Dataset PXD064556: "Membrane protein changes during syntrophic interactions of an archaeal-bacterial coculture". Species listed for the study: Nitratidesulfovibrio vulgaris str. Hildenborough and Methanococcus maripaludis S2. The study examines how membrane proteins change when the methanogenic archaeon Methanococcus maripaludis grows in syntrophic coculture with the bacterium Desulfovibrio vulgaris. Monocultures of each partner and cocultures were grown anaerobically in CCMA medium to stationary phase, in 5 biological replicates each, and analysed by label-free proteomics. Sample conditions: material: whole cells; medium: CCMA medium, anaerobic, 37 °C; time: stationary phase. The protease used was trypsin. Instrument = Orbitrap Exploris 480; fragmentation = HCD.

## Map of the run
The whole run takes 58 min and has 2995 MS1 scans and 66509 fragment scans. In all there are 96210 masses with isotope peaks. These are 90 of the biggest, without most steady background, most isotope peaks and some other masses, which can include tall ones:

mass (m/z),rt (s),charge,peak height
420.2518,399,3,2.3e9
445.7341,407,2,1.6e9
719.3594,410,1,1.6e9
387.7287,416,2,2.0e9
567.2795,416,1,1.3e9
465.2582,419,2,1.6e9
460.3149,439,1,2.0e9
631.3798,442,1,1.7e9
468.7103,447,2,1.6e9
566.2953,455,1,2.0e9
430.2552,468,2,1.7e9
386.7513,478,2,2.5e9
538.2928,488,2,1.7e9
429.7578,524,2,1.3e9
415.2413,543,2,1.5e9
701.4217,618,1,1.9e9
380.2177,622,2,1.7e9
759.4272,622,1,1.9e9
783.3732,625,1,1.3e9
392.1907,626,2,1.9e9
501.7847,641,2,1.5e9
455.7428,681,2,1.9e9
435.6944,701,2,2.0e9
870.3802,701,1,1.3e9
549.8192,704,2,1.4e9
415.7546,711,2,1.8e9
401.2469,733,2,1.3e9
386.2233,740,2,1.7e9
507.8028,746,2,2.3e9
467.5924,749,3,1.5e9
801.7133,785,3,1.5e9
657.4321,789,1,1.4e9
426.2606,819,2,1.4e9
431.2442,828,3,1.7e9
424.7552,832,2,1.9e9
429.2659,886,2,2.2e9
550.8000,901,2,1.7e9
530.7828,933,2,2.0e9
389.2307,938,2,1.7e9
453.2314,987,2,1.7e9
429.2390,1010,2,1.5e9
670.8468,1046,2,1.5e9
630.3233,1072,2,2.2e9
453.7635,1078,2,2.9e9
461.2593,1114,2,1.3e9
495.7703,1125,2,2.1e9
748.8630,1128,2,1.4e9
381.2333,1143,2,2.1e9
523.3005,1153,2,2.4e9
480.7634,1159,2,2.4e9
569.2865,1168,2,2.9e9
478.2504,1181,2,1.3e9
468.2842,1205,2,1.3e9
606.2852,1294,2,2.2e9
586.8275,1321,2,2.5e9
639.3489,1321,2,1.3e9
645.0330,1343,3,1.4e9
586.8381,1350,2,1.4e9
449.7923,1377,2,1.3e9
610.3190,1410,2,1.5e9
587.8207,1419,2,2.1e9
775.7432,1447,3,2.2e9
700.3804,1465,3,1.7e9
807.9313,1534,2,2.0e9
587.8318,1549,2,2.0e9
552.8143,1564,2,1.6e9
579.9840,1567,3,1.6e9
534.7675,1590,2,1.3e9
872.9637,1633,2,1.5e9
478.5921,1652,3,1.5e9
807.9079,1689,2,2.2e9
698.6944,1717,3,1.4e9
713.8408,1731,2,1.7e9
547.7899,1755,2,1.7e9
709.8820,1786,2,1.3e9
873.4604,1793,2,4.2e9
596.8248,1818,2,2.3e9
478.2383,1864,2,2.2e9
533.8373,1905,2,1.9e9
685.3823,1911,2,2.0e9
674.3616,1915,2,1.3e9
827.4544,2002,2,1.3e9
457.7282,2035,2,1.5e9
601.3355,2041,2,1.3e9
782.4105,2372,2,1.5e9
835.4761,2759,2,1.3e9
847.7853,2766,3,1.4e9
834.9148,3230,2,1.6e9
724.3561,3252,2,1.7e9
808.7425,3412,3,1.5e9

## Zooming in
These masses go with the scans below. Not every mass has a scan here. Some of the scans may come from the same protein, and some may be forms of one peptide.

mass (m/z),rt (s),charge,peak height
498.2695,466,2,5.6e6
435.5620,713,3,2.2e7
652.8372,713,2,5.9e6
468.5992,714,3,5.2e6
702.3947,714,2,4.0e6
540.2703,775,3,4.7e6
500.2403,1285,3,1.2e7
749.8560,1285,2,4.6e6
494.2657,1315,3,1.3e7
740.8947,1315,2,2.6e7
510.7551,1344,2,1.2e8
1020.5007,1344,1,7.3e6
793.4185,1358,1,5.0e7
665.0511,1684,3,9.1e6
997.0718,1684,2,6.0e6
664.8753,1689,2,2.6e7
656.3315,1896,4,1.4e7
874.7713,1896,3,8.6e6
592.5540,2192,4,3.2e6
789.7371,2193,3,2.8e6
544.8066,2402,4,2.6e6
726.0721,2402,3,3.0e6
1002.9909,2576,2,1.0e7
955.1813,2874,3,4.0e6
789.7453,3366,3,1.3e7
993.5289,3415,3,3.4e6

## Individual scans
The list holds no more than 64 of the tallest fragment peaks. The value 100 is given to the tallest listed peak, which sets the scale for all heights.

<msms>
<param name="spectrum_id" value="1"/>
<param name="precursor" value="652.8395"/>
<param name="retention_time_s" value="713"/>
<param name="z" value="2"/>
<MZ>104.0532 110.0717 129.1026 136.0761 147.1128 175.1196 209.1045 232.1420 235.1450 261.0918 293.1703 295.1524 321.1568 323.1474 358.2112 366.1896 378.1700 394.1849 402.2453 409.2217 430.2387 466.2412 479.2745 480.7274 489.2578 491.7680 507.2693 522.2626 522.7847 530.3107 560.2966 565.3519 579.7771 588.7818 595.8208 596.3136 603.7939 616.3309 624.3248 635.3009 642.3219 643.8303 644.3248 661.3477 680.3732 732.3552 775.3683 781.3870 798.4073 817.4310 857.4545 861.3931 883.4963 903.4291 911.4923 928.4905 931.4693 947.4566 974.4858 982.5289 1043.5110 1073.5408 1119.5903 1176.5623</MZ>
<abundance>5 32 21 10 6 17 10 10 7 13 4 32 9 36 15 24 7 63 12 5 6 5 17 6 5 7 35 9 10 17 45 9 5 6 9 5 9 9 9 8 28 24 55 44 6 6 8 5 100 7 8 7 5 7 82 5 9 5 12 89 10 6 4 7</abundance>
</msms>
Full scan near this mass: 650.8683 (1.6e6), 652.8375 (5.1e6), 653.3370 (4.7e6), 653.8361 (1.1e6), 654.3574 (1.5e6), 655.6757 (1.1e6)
What it could be:
- GGAHALHMQGIGR (prob. 0.99)
Protein: 5-methylthioadenosine/S-adenosylhomocysteine deaminase (mtaD, Q72B14, Nitratidesulfovibrio vulgaris)
Peaks accounted for: imm. M 104.0532, imm. H 110.0717, y1 175.1196, internal AH 209.1045, y2 232.1420, a4 295.1524, b4 323.1474, a5 366.1896, b5 394.1849, y4 402.2453, a6 479.2745, b10++ 480.7274, b6-H2O 489.2578, y9++ 491.7680, b6 507.2693, y5 530.3107, y10++ 560.2966, y11++ 595.8208, a7 616.3309, y12++ 624.3248, parent-H2O++ 643.8303, b7 644.3248, y6 661.3477, b8 775.3683, y7-NH3 781.3870, y7 798.4073, b9 903.4291, y8 911.4923, y9 982.5289, b11 1073.5408, y10 1119.5903

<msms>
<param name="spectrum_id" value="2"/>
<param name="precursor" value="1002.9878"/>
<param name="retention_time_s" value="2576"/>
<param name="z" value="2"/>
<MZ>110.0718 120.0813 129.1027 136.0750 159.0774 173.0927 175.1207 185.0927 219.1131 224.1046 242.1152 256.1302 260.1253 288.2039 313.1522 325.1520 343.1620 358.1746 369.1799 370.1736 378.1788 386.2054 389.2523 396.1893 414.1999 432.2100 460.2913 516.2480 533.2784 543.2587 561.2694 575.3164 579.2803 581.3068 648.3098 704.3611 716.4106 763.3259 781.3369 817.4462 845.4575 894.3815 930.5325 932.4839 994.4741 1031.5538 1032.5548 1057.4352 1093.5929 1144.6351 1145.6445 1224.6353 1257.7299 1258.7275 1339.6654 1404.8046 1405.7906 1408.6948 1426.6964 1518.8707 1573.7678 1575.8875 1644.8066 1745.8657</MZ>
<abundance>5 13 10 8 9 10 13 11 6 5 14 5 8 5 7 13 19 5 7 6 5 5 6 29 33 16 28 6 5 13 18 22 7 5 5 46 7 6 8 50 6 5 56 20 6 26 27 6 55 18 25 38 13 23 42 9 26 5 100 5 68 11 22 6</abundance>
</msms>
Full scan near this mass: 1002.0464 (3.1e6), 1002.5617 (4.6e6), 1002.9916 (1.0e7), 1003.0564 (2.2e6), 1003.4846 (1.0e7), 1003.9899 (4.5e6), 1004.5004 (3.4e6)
What it could be:
- TGTTAFSDMYLIEDATLR (prob. 0.99)
Protein: 5-methylthioadenosine/S-adenosylhomocysteine deaminase (mtaD, Q72B14, Nitratidesulfovibrio vulgaris)
Peaks accounted for: imm. F 120.0813, imm. Y 136.0750, b2 159.0774, y1 175.1207, internal AF 219.1131, b3-H2O 242.1152, b3 260.1253, y2 288.2039, b4-H2O 343.1620, y3 389.2523, b5-H2O 414.1999, b5 432.2100, y4 460.2913, b6-H2O 561.2694, y5 575.3164, b6 579.2803, b7-H2O 648.3098, y6 704.3611, b8-H2O 763.3259, b8 781.3369, y7 817.4462, b9-H2O 894.3815, y8 930.5325, parent-NH3++ 994.4741, b10-H2O 1057.4352, y9 1093.5929, y10 1224.6353, y11 1339.6654, y12-H2O 1408.6948, y12 1426.6964, y13 1573.7678, y14 1644.8066, y15 1745.8657
Probably co-isolated: ATGQAGLFLIVSESGVAAGVR, 2+, precursor 1002.06. Ions: b2 173.0927, b4 358.1746, y8 716.4106, y9 845.4575, y10 932.4839, y11 1031.5538, y12 1144.6351, y13 1257.7299

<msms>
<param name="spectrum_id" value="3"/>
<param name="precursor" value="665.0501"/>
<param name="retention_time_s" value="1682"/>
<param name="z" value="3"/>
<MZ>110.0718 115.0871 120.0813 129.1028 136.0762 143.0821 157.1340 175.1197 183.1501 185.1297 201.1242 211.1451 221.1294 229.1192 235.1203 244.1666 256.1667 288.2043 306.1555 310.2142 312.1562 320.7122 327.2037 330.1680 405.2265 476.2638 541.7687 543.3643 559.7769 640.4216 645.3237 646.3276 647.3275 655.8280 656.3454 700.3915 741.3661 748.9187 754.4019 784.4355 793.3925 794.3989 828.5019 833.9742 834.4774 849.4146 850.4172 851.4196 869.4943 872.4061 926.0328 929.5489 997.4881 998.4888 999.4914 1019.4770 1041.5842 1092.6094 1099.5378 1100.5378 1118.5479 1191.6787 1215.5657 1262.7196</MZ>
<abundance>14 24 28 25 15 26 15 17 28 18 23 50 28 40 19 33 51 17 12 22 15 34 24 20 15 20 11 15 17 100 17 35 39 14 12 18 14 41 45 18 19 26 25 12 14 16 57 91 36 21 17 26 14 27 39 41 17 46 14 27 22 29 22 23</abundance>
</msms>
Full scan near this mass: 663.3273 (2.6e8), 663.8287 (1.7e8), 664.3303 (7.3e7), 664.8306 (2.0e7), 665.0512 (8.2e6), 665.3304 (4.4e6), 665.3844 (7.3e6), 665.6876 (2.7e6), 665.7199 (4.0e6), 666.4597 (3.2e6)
What it could be:
- AALAVAPHAVYTSTPAILAR (prob. 0.99)
Protein: 5-methylthioadenosine/S-adenosylhomocysteine deaminase (mtaD, Q72B14, Nitratidesulfovibrio vulgaris)
Peaks accounted for: imm. H 110.0718, a2 115.0871, imm. Y 136.0762, b2 143.0821, y1 175.1197, b3 256.1667, internal APH 306.1555, y6++ 320.7122, b4 327.2037, internal VAPH 405.2265, y5 543.3643, y6 640.4216, y13++ 700.3915, y14++ 748.9187, y15++ 784.4355, y8 828.5019, y16++ 833.9742, y16++ isotope 834.4774, y17++ 869.4943, y18++ 926.0328, y9 929.5489, y10 1092.6094, y11 1191.6787, y12 1262.7196

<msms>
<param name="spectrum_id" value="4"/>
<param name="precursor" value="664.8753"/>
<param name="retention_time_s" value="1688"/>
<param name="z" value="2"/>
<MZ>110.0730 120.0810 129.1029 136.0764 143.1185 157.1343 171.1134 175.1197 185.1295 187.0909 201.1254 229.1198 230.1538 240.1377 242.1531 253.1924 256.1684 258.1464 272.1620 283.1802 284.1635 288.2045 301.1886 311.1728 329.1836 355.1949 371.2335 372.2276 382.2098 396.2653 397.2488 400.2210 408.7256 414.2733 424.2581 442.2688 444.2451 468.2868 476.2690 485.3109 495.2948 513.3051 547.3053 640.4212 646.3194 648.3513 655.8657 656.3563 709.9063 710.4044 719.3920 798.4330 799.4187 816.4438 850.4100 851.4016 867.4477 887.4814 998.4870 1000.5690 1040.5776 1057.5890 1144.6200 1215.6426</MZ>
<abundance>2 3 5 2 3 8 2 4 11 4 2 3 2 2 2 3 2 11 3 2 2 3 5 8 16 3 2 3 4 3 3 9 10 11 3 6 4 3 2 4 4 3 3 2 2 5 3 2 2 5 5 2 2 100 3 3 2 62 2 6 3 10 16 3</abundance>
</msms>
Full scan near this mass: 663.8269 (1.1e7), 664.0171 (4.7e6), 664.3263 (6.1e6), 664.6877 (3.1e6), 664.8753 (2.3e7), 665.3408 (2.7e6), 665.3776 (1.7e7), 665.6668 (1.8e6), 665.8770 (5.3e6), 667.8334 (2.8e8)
What it could be:
- LASGIAPATAMLGR (prob. 0.99)
Protein: 5-methylthioadenosine/S-adenosylhomocysteine deaminase (mtaD, Q72B14, Nitratidesulfovibrio vulgaris)
Peaks accounted for: internal GI-CO 143.1185, a2 157.1343, internal GI 171.1134, y1 175.1197, b2 185.1295, internal APA 240.1377, internal GIA 242.1531, internal SGI 258.1464, b3 272.1620, a4 301.1886, b4-H2O 311.1728, b4 329.1836, y8++ 408.7256, a5 414.2733, b5-H2O 424.2581, b5 442.2688, y9++ 444.2451, y4 476.2690, a6 485.3109, b6-H2O 495.2948, b6 513.3051, y5 547.3053, y6 648.3513, parent-H2O++ 655.8657, parent-NH3++ 656.3563, y7 719.3920, y8-H2O 798.4330, y8-NH3 799.4187, y8 816.4438, y9 887.4814, y10 1000.5690, y11 1057.5890, y12 1144.6200

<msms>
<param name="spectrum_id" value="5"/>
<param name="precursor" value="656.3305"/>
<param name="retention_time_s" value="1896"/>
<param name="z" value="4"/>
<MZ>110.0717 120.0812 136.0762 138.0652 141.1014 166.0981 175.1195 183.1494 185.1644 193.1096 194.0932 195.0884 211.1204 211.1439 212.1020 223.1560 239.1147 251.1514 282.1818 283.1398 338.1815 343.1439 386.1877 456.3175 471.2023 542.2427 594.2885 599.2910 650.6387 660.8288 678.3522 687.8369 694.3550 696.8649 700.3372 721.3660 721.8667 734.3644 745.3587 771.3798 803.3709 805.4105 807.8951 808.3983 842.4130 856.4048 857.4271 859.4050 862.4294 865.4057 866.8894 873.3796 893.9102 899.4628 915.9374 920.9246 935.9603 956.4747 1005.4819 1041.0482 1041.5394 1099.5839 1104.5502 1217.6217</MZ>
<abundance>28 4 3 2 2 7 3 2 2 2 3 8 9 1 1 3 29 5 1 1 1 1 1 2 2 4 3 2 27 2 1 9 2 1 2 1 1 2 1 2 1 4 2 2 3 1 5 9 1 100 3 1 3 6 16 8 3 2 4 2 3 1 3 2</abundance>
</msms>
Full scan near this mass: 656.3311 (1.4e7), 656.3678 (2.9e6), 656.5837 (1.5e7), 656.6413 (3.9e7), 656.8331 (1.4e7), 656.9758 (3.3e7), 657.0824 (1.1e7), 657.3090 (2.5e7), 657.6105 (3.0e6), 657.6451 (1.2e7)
What it could be:
- APNMQPIFNPASHLVYAATGHETR (prob. 0.99)
Protein: 5-methylthioadenosine/S-adenosylhomocysteine deaminase (mtaD, Q72B14, Nitratidesulfovibrio vulgaris)
Peaks accounted for: imm. H 110.0717, imm. F 120.0812, imm. Y 136.0762, a2 141.1014, y1 175.1195, b3 283.1398, internal SHL 338.1815, internal PNM 343.1439, y7++ 386.1877, internal PNMQ 471.2023, b5 542.2427, y5 599.2910, y19+++ 694.3550, y6 700.3372, y13++ 721.3660, y13++ isotope 721.8667, b7-H2O 734.3644, y7 771.3798, y15++ 805.4105, y8 842.4130, y16++ 862.4294, y17++ 935.9603, y9 1005.4819, y19++ 1041.0482, y10 1104.5502, y11 1217.6217

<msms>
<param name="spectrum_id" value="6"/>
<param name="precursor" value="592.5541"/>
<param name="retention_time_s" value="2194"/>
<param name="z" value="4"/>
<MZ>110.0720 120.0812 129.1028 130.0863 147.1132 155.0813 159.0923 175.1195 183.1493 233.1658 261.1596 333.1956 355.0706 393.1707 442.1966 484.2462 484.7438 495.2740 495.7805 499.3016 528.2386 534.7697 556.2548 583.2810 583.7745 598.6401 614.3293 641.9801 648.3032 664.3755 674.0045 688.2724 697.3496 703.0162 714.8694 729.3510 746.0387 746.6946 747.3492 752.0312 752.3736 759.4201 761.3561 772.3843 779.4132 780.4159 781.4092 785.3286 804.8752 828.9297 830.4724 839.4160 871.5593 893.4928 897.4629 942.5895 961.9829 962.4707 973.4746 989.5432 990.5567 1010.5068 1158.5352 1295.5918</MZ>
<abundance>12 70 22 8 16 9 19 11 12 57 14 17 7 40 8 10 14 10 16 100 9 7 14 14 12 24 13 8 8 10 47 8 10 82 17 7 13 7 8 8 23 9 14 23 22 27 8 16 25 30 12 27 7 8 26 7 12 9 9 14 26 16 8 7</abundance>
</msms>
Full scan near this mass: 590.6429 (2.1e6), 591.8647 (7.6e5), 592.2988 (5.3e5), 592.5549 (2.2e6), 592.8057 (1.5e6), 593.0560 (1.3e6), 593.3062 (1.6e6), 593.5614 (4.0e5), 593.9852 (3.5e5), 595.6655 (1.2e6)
What it could be:
- LFSPEHLDALRDMLDDPQVR (prob. 0.99)
Protein: HD domain protein (DVU_0972, Q72DF7, Nitratidesulfovibrio vulgaris)
Peaks accounted for: imm. H 110.0720, imm. F 120.0812, y1 175.1195, a2 233.1658, b2 261.1596, y4 499.3016, y15+++ 598.6401, y5 614.3293, y17+++ 674.0045, y18+++ 703.0162, y12++ 714.8694, y6 729.3510, y19+++ 752.0312, y13++ 772.3843, y14++ 828.9297, y15++ 897.4629, y16++ 961.9829, y8 973.4746, b9 1010.5068

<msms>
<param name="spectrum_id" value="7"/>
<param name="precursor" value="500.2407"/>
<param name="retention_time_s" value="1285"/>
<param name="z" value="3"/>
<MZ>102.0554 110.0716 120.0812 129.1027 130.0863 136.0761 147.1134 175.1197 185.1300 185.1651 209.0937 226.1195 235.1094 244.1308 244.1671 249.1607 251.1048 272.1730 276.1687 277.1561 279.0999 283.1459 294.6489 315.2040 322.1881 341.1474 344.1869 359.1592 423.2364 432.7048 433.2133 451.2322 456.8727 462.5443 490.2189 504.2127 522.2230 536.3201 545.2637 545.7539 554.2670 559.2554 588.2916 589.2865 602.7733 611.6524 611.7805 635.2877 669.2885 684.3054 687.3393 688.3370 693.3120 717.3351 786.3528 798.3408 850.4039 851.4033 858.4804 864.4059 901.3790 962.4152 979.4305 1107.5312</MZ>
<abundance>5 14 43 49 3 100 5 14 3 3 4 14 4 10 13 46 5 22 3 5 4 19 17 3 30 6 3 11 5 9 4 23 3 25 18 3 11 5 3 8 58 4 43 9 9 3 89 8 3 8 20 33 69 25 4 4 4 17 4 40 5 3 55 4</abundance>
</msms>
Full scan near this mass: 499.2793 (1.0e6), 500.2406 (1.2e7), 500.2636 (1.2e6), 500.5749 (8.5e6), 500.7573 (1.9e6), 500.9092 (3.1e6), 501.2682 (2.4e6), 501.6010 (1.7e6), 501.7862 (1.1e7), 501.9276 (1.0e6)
What it could be:
- LYDKDFEHEFR (prob. 0.99)
Protein: Precorrin-4 C11-methyltransferase (cbiF, Q6LWP7, Methanococcus maripaludis)
Peaks accounted for: imm. E 102.0554, imm. H 110.0716, imm. F 120.0812, imm. Y 136.0761, y1 175.1197, y3++ 226.1195, internal DK 244.1308, a2 249.1607, internal YD-CO 251.1048, b2 277.1561, internal YD 279.0999, y4++ 294.6489, y2 322.1881, internal DKD 359.1592, y6++ 432.7048, y3 451.2322, y10+++ 462.5443, y7++ 490.2189, internal YDKD 522.2230, y8-H2O++ 545.2637, y8-NH3++ 545.7539, y8++ 554.2670, y4 588.2916, y9-H2O++ 602.7733, y9++ 611.7805, y10-H2O++ 684.3054, y10++ 693.3120, y5 717.3351, y6 864.4059, y7 979.4305, y8 1107.5312

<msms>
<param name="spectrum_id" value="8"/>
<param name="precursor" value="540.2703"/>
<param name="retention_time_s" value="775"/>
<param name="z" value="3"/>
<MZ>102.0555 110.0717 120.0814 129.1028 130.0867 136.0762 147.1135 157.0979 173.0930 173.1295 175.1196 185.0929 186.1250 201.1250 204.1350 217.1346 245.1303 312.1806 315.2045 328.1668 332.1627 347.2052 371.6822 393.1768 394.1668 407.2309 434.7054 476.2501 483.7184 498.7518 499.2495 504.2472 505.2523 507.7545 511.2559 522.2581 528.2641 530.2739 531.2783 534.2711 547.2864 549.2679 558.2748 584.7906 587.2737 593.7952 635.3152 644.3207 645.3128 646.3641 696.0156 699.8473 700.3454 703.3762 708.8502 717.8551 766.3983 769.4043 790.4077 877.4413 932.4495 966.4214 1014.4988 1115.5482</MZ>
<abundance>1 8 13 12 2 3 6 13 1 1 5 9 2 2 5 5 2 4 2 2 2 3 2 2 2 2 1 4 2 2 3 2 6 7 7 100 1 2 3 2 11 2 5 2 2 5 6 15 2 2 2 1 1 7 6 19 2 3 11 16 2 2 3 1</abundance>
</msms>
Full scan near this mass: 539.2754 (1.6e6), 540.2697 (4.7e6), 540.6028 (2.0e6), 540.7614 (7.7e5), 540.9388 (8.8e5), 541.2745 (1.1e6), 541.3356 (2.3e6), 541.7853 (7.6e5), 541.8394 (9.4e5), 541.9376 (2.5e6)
What it could be:
- SPFTATHSSGVAETAR (prob. 0.99)
Protein: HD domain protein (DVU_0972, Q72DF7, Nitratidesulfovibrio vulgaris)
Peaks accounted for: imm. E 102.0555, imm. H 110.0717, imm. F 120.0814, a2 157.0979, internal TA 173.0930, y1 175.1196, b2 185.0929, internal PF-CO 217.1346, internal PF 245.1303, b3 332.1627, y3 347.2052, b7++ 371.6822, y4 476.2501, y10-H2O++ 498.7518, y10-H2O++ isotope 499.2495, b5 504.2472, y10++ 507.7545, y15+++ 511.2559, y5 547.2864, y11-H2O++ 549.2679, y11++ 558.2748, y12-H2O++ 584.7906, y12++ 593.7952, y13-H2O++ 635.3152, y13++ 644.3207, y7 703.3762, y14-H2O++ 708.8502, y14++ 717.8551, y8 790.4077, y9 877.4413, y10 1014.4988, y11 1115.5482

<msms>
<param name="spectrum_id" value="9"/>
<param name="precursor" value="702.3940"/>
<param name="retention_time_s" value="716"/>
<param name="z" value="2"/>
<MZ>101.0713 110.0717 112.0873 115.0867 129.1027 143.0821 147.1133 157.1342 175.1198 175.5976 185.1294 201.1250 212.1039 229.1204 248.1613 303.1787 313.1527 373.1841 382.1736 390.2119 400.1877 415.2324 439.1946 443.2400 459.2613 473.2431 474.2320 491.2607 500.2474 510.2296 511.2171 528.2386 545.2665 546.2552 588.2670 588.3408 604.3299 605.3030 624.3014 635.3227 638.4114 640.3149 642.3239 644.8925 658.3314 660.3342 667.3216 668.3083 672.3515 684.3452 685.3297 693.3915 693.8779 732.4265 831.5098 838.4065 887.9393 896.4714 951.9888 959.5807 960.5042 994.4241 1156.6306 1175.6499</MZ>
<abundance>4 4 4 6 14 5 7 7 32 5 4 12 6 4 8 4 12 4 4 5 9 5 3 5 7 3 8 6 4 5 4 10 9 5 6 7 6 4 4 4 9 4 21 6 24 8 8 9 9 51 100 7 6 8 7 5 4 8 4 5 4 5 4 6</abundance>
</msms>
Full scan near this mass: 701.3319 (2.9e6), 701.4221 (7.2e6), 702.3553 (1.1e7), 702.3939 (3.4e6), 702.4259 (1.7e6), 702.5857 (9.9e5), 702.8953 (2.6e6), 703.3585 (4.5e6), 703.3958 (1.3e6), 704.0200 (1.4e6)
What it could be:
- DISEKVKGEGITK (prob. 0.99)
Protein: Precorrin-4 C11-methyltransferase (cbiF, Q6LWP7, Methanococcus maripaludis)
Peaks accounted for: y1-H2O 129.1027, y1 147.1133, a2 201.1250, b2 229.1204, y2 248.1613, y11++ 588.3408, y6 604.3299, b6 672.3515, parent-H2O++ 693.3915, parent-NH3++ 693.8779, y7 732.4265, y8 831.5098, y9 959.5807, b11 1156.6306, y11 1175.6499

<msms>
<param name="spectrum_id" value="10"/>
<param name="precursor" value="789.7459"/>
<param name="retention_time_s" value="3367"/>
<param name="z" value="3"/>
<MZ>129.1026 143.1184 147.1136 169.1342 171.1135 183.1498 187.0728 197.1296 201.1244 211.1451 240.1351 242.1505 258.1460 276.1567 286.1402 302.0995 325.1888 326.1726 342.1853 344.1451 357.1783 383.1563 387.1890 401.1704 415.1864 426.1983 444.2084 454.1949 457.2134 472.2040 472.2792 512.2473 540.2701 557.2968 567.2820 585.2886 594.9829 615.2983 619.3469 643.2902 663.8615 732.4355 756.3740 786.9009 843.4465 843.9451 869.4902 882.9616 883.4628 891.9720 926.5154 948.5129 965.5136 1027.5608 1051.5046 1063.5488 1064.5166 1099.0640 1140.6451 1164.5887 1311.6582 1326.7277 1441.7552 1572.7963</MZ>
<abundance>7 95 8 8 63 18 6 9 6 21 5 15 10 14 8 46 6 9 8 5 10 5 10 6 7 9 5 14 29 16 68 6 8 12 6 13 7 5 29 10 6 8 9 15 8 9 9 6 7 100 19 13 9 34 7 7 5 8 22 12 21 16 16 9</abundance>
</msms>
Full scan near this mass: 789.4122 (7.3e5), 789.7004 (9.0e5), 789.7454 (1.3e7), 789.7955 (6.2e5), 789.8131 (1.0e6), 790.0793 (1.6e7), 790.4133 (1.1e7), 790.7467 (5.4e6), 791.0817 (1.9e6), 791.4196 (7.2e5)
What it could be:
- GLADDLPLMDWLTGHIFPVEK (prob. 0.99)
Protein: 5-methylthioadenosine/S-adenosylhomocysteine deaminase (mtaD, Q72B14, Nitratidesulfovibrio vulgaris)
Peaks accounted for: y1-H2O 129.1026, a2 143.1184, y1 147.1136, internal PV-CO 169.1342, b2 171.1135, internal LP-CO 183.1498, internal AD 187.0728, internal PV 197.1296, internal LP 211.1451, b3 242.1505, y2-H2O 258.1460, y2 276.1567, internal ADD 302.0995, internal DLP 326.1726, internal PLM 342.1853, internal DDL 344.1451, b4 357.1783, internal LADD 415.1864, a5 444.2084, b5-H2O 454.1949, internal PLMD 457.2134, b5 472.2040, y4 472.2792, a6 557.2968, b6-H2O 567.2820, b6 585.2886, y5 619.3469, internal PLMDW 643.2902, y11++ 663.8615, y6 732.4355, internal PLMDWL 756.3740, y13++ 786.9009, y14++ 843.4465, y14++ isotope 843.9451, y7 869.4902, y15-H2O++ 882.9616, y15-NH3++ 883.4628, y15++ 891.9720, y8 926.5154, y16++ 948.5129, y9 1027.5608, y18++ 1063.5488, y19++ 1099.0640, y10 1140.6451, y11 1326.7277, y12 1441.7552, y13 1572.7963

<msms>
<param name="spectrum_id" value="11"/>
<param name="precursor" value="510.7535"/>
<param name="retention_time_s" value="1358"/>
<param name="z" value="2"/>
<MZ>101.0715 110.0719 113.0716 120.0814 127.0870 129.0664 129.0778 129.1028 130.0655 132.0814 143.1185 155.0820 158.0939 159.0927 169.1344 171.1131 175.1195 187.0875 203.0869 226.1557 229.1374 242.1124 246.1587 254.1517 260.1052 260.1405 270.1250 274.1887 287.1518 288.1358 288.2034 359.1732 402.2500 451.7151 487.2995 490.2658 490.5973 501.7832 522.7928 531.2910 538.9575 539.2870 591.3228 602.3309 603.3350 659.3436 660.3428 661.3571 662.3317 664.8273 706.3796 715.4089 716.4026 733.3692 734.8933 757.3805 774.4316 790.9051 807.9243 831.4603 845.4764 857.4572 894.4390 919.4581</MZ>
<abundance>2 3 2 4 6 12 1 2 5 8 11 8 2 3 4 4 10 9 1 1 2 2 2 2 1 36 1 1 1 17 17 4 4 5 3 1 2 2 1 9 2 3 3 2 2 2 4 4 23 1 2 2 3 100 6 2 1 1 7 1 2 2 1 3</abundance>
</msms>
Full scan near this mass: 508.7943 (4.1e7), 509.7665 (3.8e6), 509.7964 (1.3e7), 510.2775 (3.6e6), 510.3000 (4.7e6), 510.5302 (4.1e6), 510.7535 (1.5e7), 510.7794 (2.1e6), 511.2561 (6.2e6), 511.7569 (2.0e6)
What it could be:
- TWAMEQVR (prob. 0.99)
Protein: 5-methylthioadenosine/S-adenosylhomocysteine deaminase (mtaD, Q72B14, Nitratidesulfovibrio vulgaris)
Peaks accounted for: imm. Q 101.0715, y1-NH3 158.0939, imm. W 159.0927, y1 175.1195, internal AM 203.0869, a2 260.1405, b2-H2O 270.1250, y2 274.1887, b2 288.1358, b3 359.1732, y3 402.2500, y7-NH3++ 451.7151, y4 531.2910, y5 662.3317, y6 733.3692, y7 919.4581

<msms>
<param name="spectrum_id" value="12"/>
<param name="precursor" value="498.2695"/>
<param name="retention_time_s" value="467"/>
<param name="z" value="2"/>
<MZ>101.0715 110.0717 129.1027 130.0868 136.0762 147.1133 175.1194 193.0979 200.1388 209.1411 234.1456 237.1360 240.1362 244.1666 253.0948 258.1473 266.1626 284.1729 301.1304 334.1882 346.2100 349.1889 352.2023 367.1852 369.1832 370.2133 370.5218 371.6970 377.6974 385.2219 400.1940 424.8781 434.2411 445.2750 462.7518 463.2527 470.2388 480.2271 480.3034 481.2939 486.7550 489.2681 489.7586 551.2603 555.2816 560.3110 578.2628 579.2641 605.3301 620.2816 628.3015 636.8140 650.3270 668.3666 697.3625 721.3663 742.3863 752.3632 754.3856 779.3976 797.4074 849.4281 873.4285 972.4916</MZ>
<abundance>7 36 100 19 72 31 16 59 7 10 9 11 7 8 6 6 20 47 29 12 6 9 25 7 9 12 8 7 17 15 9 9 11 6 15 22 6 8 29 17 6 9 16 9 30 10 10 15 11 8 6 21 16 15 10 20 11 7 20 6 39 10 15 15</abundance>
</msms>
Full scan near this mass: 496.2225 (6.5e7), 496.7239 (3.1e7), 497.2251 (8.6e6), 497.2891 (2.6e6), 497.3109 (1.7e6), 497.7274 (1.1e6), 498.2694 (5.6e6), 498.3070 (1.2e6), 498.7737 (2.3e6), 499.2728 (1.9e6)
What it could be:
- AGLGHDVAQK (prob. 0.99)
Protein: HD domain protein (DVU_0972, Q72DF7, Nitratidesulfovibrio vulgaris)
Peaks accounted for: a2 101.0715, imm. H 110.0717, y1-H2O 129.1027, y1-NH3 130.0868, y1 147.1133, y2-NH3 258.1473, y3 346.2100, y6++ 349.1889, y7-NH3++ 369.1832, y7++ 377.6974, y8++ 434.2411, y4 445.2750, y9++ 462.7518, parent-H2O++ 489.2681, parent-NH3++ 489.7586, b6 551.2603, y5 560.3110, b7 650.3270, y6 697.3625, b8 721.3663, y7 754.3856, b9 849.4281
Probably co-isolated: GYYHVMHDKNTK, 3+, precursor 498.24. Ions: y5 605.3301, b5 620.2816, y6 742.3863, y7 873.4285, y8 972.4916

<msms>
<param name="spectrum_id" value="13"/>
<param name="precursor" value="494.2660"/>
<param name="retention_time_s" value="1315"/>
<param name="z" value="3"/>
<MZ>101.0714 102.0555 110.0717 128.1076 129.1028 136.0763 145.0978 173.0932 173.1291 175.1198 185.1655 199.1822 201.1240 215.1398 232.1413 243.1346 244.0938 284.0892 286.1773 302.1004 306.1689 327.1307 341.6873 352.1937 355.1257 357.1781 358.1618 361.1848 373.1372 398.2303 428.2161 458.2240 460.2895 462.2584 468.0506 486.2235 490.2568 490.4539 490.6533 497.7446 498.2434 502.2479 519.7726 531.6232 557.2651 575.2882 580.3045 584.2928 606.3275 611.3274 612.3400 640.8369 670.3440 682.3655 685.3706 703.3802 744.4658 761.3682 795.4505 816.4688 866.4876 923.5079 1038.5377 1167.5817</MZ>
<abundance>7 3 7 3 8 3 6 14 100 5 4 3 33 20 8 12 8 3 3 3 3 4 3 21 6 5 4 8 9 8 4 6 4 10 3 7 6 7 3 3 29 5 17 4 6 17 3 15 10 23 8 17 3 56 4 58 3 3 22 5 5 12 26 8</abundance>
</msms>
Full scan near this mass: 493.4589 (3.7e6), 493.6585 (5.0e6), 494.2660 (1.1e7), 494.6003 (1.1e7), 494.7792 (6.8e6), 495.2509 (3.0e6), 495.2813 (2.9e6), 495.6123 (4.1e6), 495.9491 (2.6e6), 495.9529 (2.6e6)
What it could be:
- TVIEDGAIAIHEGR (prob. 0.99)
Protein: 5-methylthioadenosine/S-adenosylhomocysteine deaminase (mtaD, Q72B14, Nitratidesulfovibrio vulgaris)
Peaks accounted for: imm. E 102.0555, imm. H 110.0717, a2 173.1291, y1 175.1198, b2 201.1240, internal IE-CO 215.1398, y2 232.1413, internal IE 243.1346, internal DGA 244.0938, internal EDG-H2O 284.0892, internal EDG 302.1004, y5++ 306.1689, y6++ 341.6873, internal DGAI 357.1781, internal IED 358.1618, y3 361.1848, internal EDGA 373.1372, y7++ 398.2303, y9++ 462.2584, y4 498.2434, y10++ 519.7726, y11-H2O++ 575.2882, y11++ 584.2928, y5 611.3274, y12++ 640.8369, y6 682.3655, y7 795.4505, y8 866.4876, y9 923.5079, y10 1038.5377, y11 1167.5817
Probably co-isolated: TAIPPFNTK, 2+, precursor 494.78. Ions: b2 173.0932, b3 286.1773, y5 606.3275, y6 703.3802, y7 816.4688

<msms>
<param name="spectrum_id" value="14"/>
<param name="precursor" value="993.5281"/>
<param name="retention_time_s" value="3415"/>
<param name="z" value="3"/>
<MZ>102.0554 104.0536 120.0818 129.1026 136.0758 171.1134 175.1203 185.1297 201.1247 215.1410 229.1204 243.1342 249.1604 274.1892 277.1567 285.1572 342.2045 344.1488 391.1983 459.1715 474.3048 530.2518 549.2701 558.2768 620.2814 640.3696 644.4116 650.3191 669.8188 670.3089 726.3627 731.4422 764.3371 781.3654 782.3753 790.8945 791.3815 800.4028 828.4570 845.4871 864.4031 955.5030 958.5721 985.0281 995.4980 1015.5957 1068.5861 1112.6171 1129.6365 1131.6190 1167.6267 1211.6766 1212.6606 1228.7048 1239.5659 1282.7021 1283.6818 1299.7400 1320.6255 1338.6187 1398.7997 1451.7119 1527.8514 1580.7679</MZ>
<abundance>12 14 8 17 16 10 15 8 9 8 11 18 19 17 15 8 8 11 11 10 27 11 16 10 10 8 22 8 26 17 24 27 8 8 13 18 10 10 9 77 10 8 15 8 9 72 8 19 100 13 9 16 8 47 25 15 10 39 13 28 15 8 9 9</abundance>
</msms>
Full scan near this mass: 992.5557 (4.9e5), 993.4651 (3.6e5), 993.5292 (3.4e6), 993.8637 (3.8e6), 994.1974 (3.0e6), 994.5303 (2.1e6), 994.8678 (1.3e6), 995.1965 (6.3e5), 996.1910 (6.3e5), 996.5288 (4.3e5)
What it could be:
- IYNSATMTLDEVIEVAVNGINSGLTVVR (prob. 0.99)
Protein: Precorrin-4 C11-methyltransferase (cbiF, Q6LWP7, Methanococcus maripaludis)
Peaks accounted for: imm. E 102.0554, imm. M 104.0536, imm. Y 136.0758, internal VA 171.1134, y1 175.1203, internal TV 201.1247, internal TL 215.1410, internal LD 229.1204, internal IE 243.1342, a2 249.1604, y2 274.1892, b2 277.1567, internal AVN 285.1572, internal EVI 342.2045, internal DEV 344.1488, b3 391.1983, y4 474.3048, b5 549.2701, y6 644.4116, b6 650.3191, y7 731.4422, b7-NH3 764.3371, b7 781.3654, y8-NH3 828.4570, y8 845.4871, b8-H2O 864.4031, y9 958.5721, b9 995.4980, y10 1015.5957, y11-NH3 1112.6171, y11 1129.6365, y12-NH3 1211.6766, y12 1228.7048, b11 1239.5659, y13-NH3 1282.7021, y13 1299.7400, b12-H2O 1320.6255, b12 1338.6187, y14 1398.7997, b13 1451.7119, y15 1527.8514, b14 1580.7679

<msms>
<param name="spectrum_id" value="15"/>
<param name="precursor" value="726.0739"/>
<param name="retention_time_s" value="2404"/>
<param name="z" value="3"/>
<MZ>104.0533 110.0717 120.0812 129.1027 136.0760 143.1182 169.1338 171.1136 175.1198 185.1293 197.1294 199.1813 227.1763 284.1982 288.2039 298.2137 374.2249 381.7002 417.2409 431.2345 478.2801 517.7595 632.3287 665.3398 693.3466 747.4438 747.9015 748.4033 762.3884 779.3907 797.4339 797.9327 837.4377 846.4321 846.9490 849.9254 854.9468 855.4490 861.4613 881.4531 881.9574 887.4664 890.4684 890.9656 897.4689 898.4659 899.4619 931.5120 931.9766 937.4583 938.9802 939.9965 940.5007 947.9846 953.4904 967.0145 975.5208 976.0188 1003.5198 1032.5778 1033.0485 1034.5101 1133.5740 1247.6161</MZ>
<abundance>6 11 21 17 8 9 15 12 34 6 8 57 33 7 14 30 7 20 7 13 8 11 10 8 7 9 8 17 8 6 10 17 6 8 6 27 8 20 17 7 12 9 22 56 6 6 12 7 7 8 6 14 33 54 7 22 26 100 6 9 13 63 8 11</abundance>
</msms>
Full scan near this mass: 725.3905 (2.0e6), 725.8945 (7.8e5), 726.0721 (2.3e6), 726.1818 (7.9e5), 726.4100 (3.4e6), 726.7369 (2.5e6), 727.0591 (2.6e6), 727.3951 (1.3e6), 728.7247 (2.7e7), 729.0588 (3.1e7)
What it could be:
- IIAVADVFTAIAEDRPYRR (prob. 0.90)
Protein: HD domain protein (DVU_0972, Q72DF7, Nitratidesulfovibrio vulgaris)
Peaks accounted for: imm. F 120.0812, imm. Y 136.0760, y1 175.1198, a2 199.1813, b2 227.1763, internal IAV 284.1982, b3 298.2137, y5++ 374.2249, y5 747.4438, y12++ 747.9015, y13++ 797.4339, y13++ isotope 797.9327, y14-NH3++ 846.4321, y14++ 854.9468, y15-H2O++ 881.4531, y15-NH3++ 881.9574, y15++ 890.4684, y16++ 939.9965, y17-NH3++ 967.0145, y17++ 975.5208

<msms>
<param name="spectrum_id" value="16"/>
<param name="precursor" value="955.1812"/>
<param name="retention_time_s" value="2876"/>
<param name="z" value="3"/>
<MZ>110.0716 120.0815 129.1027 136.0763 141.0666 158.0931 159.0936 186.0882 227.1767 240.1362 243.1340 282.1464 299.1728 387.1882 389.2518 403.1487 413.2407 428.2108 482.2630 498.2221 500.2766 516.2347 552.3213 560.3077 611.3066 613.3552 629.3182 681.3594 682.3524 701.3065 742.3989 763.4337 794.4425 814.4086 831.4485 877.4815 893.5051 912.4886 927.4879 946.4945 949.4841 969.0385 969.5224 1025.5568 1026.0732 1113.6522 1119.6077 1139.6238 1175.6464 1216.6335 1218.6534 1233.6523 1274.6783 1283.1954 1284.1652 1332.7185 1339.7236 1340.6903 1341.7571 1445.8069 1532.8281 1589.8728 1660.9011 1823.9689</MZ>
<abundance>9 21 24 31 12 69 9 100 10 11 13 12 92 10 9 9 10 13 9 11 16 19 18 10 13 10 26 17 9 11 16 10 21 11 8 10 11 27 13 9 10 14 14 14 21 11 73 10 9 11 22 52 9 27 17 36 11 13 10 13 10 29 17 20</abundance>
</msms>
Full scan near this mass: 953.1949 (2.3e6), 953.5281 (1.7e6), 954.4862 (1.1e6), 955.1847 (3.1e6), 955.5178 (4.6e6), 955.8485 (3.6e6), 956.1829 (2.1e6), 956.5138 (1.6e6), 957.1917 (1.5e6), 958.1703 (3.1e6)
What it could be:
- NAIESADILIYAGSLVNPEVLEYNKK (prob. 0.99)
Protein: Precorrin-4 C11-methyltransferase (cbiF, Q6LWP7, Methanococcus maripaludis)
Peaks accounted for: y1-H2O 129.1027, imm. Y 136.0763, a2 158.0931, b2 186.0882, internal IL 227.1767, internal IE 243.1340, b3-NH3 282.1464, b3 299.1728, internal SADI 387.1882, y3 389.2518, internal ESAD 403.1487, internal ADIL 413.2407, b4 428.2108, b5-NH3 498.2221, y4 552.3213, y9++ 560.3077, y5 681.3594, b7 701.3065, y6 794.4425, b8 814.4086, y7 893.5051, y16++ 912.4886, b9 927.4879, parent-NH3+++ 949.4841, y17++ 969.0385, y18++ 1025.5568, y9 1119.6077, y20++ 1139.6238, y10-NH3 1216.6335, y22++ 1218.6534, y10 1233.6523, b12 1274.6783, y23++ 1283.1954, y11 1332.7185, y24++ 1339.7236, y12 1445.8069, y13 1532.8281, y14 1589.8728, y15 1660.9011, y16 1823.9689

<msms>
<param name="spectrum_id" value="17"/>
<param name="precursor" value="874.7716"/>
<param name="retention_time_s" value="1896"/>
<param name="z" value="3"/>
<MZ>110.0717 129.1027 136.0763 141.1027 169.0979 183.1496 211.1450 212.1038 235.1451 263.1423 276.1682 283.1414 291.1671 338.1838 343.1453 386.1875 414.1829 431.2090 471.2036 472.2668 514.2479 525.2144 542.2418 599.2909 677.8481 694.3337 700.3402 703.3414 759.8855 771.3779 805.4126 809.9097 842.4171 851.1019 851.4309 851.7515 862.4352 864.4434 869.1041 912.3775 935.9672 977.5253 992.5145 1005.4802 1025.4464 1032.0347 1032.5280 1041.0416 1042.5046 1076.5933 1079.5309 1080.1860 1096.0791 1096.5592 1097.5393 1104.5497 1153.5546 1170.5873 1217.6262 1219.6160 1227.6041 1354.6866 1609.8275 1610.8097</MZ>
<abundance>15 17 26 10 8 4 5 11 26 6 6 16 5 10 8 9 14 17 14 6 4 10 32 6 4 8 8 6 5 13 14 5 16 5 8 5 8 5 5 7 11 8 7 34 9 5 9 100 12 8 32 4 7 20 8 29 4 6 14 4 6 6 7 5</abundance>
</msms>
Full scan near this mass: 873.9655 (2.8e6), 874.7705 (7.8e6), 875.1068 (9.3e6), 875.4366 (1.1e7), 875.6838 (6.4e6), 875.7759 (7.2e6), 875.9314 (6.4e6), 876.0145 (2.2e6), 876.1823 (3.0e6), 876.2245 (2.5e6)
Same neutral mass as scan 5, in a different charge state and at about the same time. The peaks in common include scan 5's y8, y9, y10, y11, y15++, y16++, y17++ and y19++.
What it could be:
- APNMQPIFNPASHLVYAATGHETR (prob. 0.99)
Protein: 5-methylthioadenosine/S-adenosylhomocysteine deaminase (mtaD, Q72B14, Nitratidesulfovibrio vulgaris)
Peaks accounted for: imm. H 110.0717, imm. Y 136.0763, a2 141.1027, b2 169.0979, internal PI-CO 183.1496, internal PI 211.1450, internal PN 212.1038, internal VY-CO 235.1451, internal VY 263.1423, y2 276.1682, b3 283.1414, internal SHL 338.1838, internal PNM 343.1453, a4 386.1875, b4 414.1829, internal PNMQ 471.2036, a5 514.2479, b5-NH3 525.2144, b5 542.2418, y5 599.2909, y12++ 677.8481, b13-H2O++ 694.3337, y6 700.3402, b13++ 703.3414, b14++ 759.8855, y7 771.3779, y15++ 805.4126, y8 842.4171, y16++ 862.4352, parent-NH3+++ 869.1041, y17++ 935.9672, y18++ 992.5145, y9 1005.4802, y19-H2O++ 1032.0347, y19-NH3++ 1032.5280, y19++ 1041.0416, y20-NH3++ 1096.5592, y10 1104.5497, y21++ 1170.5873, y11 1217.6262, y22++ 1227.6041, y12 1354.6866, y15 1609.8275

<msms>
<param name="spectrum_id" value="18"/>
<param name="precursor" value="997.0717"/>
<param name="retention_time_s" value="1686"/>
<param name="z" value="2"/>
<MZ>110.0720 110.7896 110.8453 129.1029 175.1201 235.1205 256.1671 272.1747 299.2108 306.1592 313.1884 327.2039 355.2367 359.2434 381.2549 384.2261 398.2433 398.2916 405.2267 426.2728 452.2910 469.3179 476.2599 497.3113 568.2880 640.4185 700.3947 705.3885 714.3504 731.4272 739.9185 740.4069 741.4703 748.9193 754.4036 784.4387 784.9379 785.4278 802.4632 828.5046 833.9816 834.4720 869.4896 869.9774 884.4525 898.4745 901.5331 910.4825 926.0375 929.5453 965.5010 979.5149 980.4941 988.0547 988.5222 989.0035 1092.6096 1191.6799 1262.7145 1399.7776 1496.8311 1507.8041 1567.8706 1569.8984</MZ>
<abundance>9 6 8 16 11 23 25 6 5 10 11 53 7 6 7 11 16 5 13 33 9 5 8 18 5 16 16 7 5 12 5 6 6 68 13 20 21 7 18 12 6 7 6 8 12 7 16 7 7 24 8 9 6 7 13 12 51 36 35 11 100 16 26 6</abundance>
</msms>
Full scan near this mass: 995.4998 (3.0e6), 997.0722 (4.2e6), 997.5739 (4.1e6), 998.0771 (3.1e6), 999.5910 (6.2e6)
Same neutral mass as scan 3, at another charge and at about the same time. The peaks in common include that scan's y11, y12, y13++, y14++, y15++, y16++, y17++ and y18++.
What it could be:
- AALAVAPHAVYTSTPAILAR (prob. 0.99)
Protein: 5-methylthioadenosine/S-adenosylhomocysteine deaminase (mtaD, Q72B14, Nitratidesulfovibrio vulgaris)
Peaks accounted for: imm. H 110.0720, y1 175.1201, internal PH 235.1205, b3 256.1671, a4 299.2108, internal APH 306.1592, b4 327.2039, internal ALAV 355.2367, y3 359.2434, internal VAPH 405.2267, b5 426.2728, a6 469.3179, b6 497.3113, internal PHAVY 568.2880, y6 640.4185, y13++ 700.3947, b8 731.4272, y14-H2O++ 739.9185, y14-NH3++ 740.4069, y7 741.4703, y14++ 748.9193, y15++ 784.4387, y15++ isotope 784.9379, b9 802.4632, y8 828.5046, y16++ 833.9816, y17++ 869.4896, b10 901.5331, y18++ 926.0375, y9 929.5453, parent-H2O++ 988.0547, y10 1092.6096, y11 1191.6799, y12 1262.7145, y13 1399.7776, y14 1496.8311, y15 1567.8706

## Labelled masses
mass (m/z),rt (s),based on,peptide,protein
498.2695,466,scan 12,AGLGHDVAQK,HD domain protein (Q72DF7)
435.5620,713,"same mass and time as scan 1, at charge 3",GGAHALHMQGIGR,mtaD
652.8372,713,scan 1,GGAHALHMQGIGR,mtaD
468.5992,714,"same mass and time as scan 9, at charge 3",DISEKVKGEGITK,cbiF
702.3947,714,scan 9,DISEKVKGEGITK,cbiF
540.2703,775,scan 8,SPFTATHSSGVAETAR,HD domain protein (Q72DF7)
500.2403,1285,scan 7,LYDKDFEHEFR,cbiF
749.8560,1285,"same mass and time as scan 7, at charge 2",LYDKDFEHEFR,cbiF
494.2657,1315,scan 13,TVIEDGAIAIHEGR,mtaD
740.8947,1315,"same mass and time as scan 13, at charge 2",TVIEDGAIAIHEGR,mtaD
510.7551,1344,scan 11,TWAMEQVR,mtaD
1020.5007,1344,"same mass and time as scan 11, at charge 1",TWAMEQVR,mtaD
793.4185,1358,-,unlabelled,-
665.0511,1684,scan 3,AALAVAPHAVYTSTPAILAR,mtaD
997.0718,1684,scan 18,AALAVAPHAVYTSTPAILAR,mtaD
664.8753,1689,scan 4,LASGIAPATAMLGR,mtaD
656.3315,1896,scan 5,APNMQPIFNPASHLVYAATGHETR,mtaD
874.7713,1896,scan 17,APNMQPIFNPASHLVYAATGHETR,mtaD
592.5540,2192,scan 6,LFSPEHLDALRDMLDDPQVR,HD domain protein (Q72DF7)
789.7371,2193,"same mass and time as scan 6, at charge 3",LFSPEHLDALRDMLDDPQVR,HD domain protein (Q72DF7)
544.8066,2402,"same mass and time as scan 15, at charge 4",IIAVADVFTAIAEDRPYRR,HD domain protein (Q72DF7)
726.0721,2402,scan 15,IIAVADVFTAIAEDRPYRR,HD domain protein (Q72DF7)
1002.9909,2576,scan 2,TGTTAFSDMYLIEDATLR,mtaD
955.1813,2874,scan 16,NAIESADILIYAGSLVNPEVLEYNKK,cbiF
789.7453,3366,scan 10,GLADDLPLMDWLTGHIFPVEK,mtaD
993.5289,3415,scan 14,IYNSATMTLDEVIEVAVNGINSGLTVVR,cbiF

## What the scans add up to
- Scans 1, 2, 3, 4, 5, 10, 11, 13, 17 and 18: 8 peptides of 5-methylthioadenosine/S-adenosylhomocysteine deaminase (mtaD, Q72B14, Nitratidesulfovibrio vulgaris). These scans cover residues 22-35, 80-100, 121-138, 184-203, 284-297, 349-361, 377-400 and 432-439 of its 442 residues.
- Scans 6, 8, 12 and 15: 4 peptides of HD domain protein (DVU_0972, Q72DF7, Nitratidesulfovibrio vulgaris). These scans cover residues 162-181, 224-239, 245-254 and 339-357 of its 421 residues.
- Scans 7, 9, 14 and 16: 4 peptides of Precorrin-4 C11-methyltransferase (cbiF, Q6LWP7, Methanococcus maripaludis). These scans cover residues 23-48, 52-79, 208-220 and 240-250 of its 254 residues.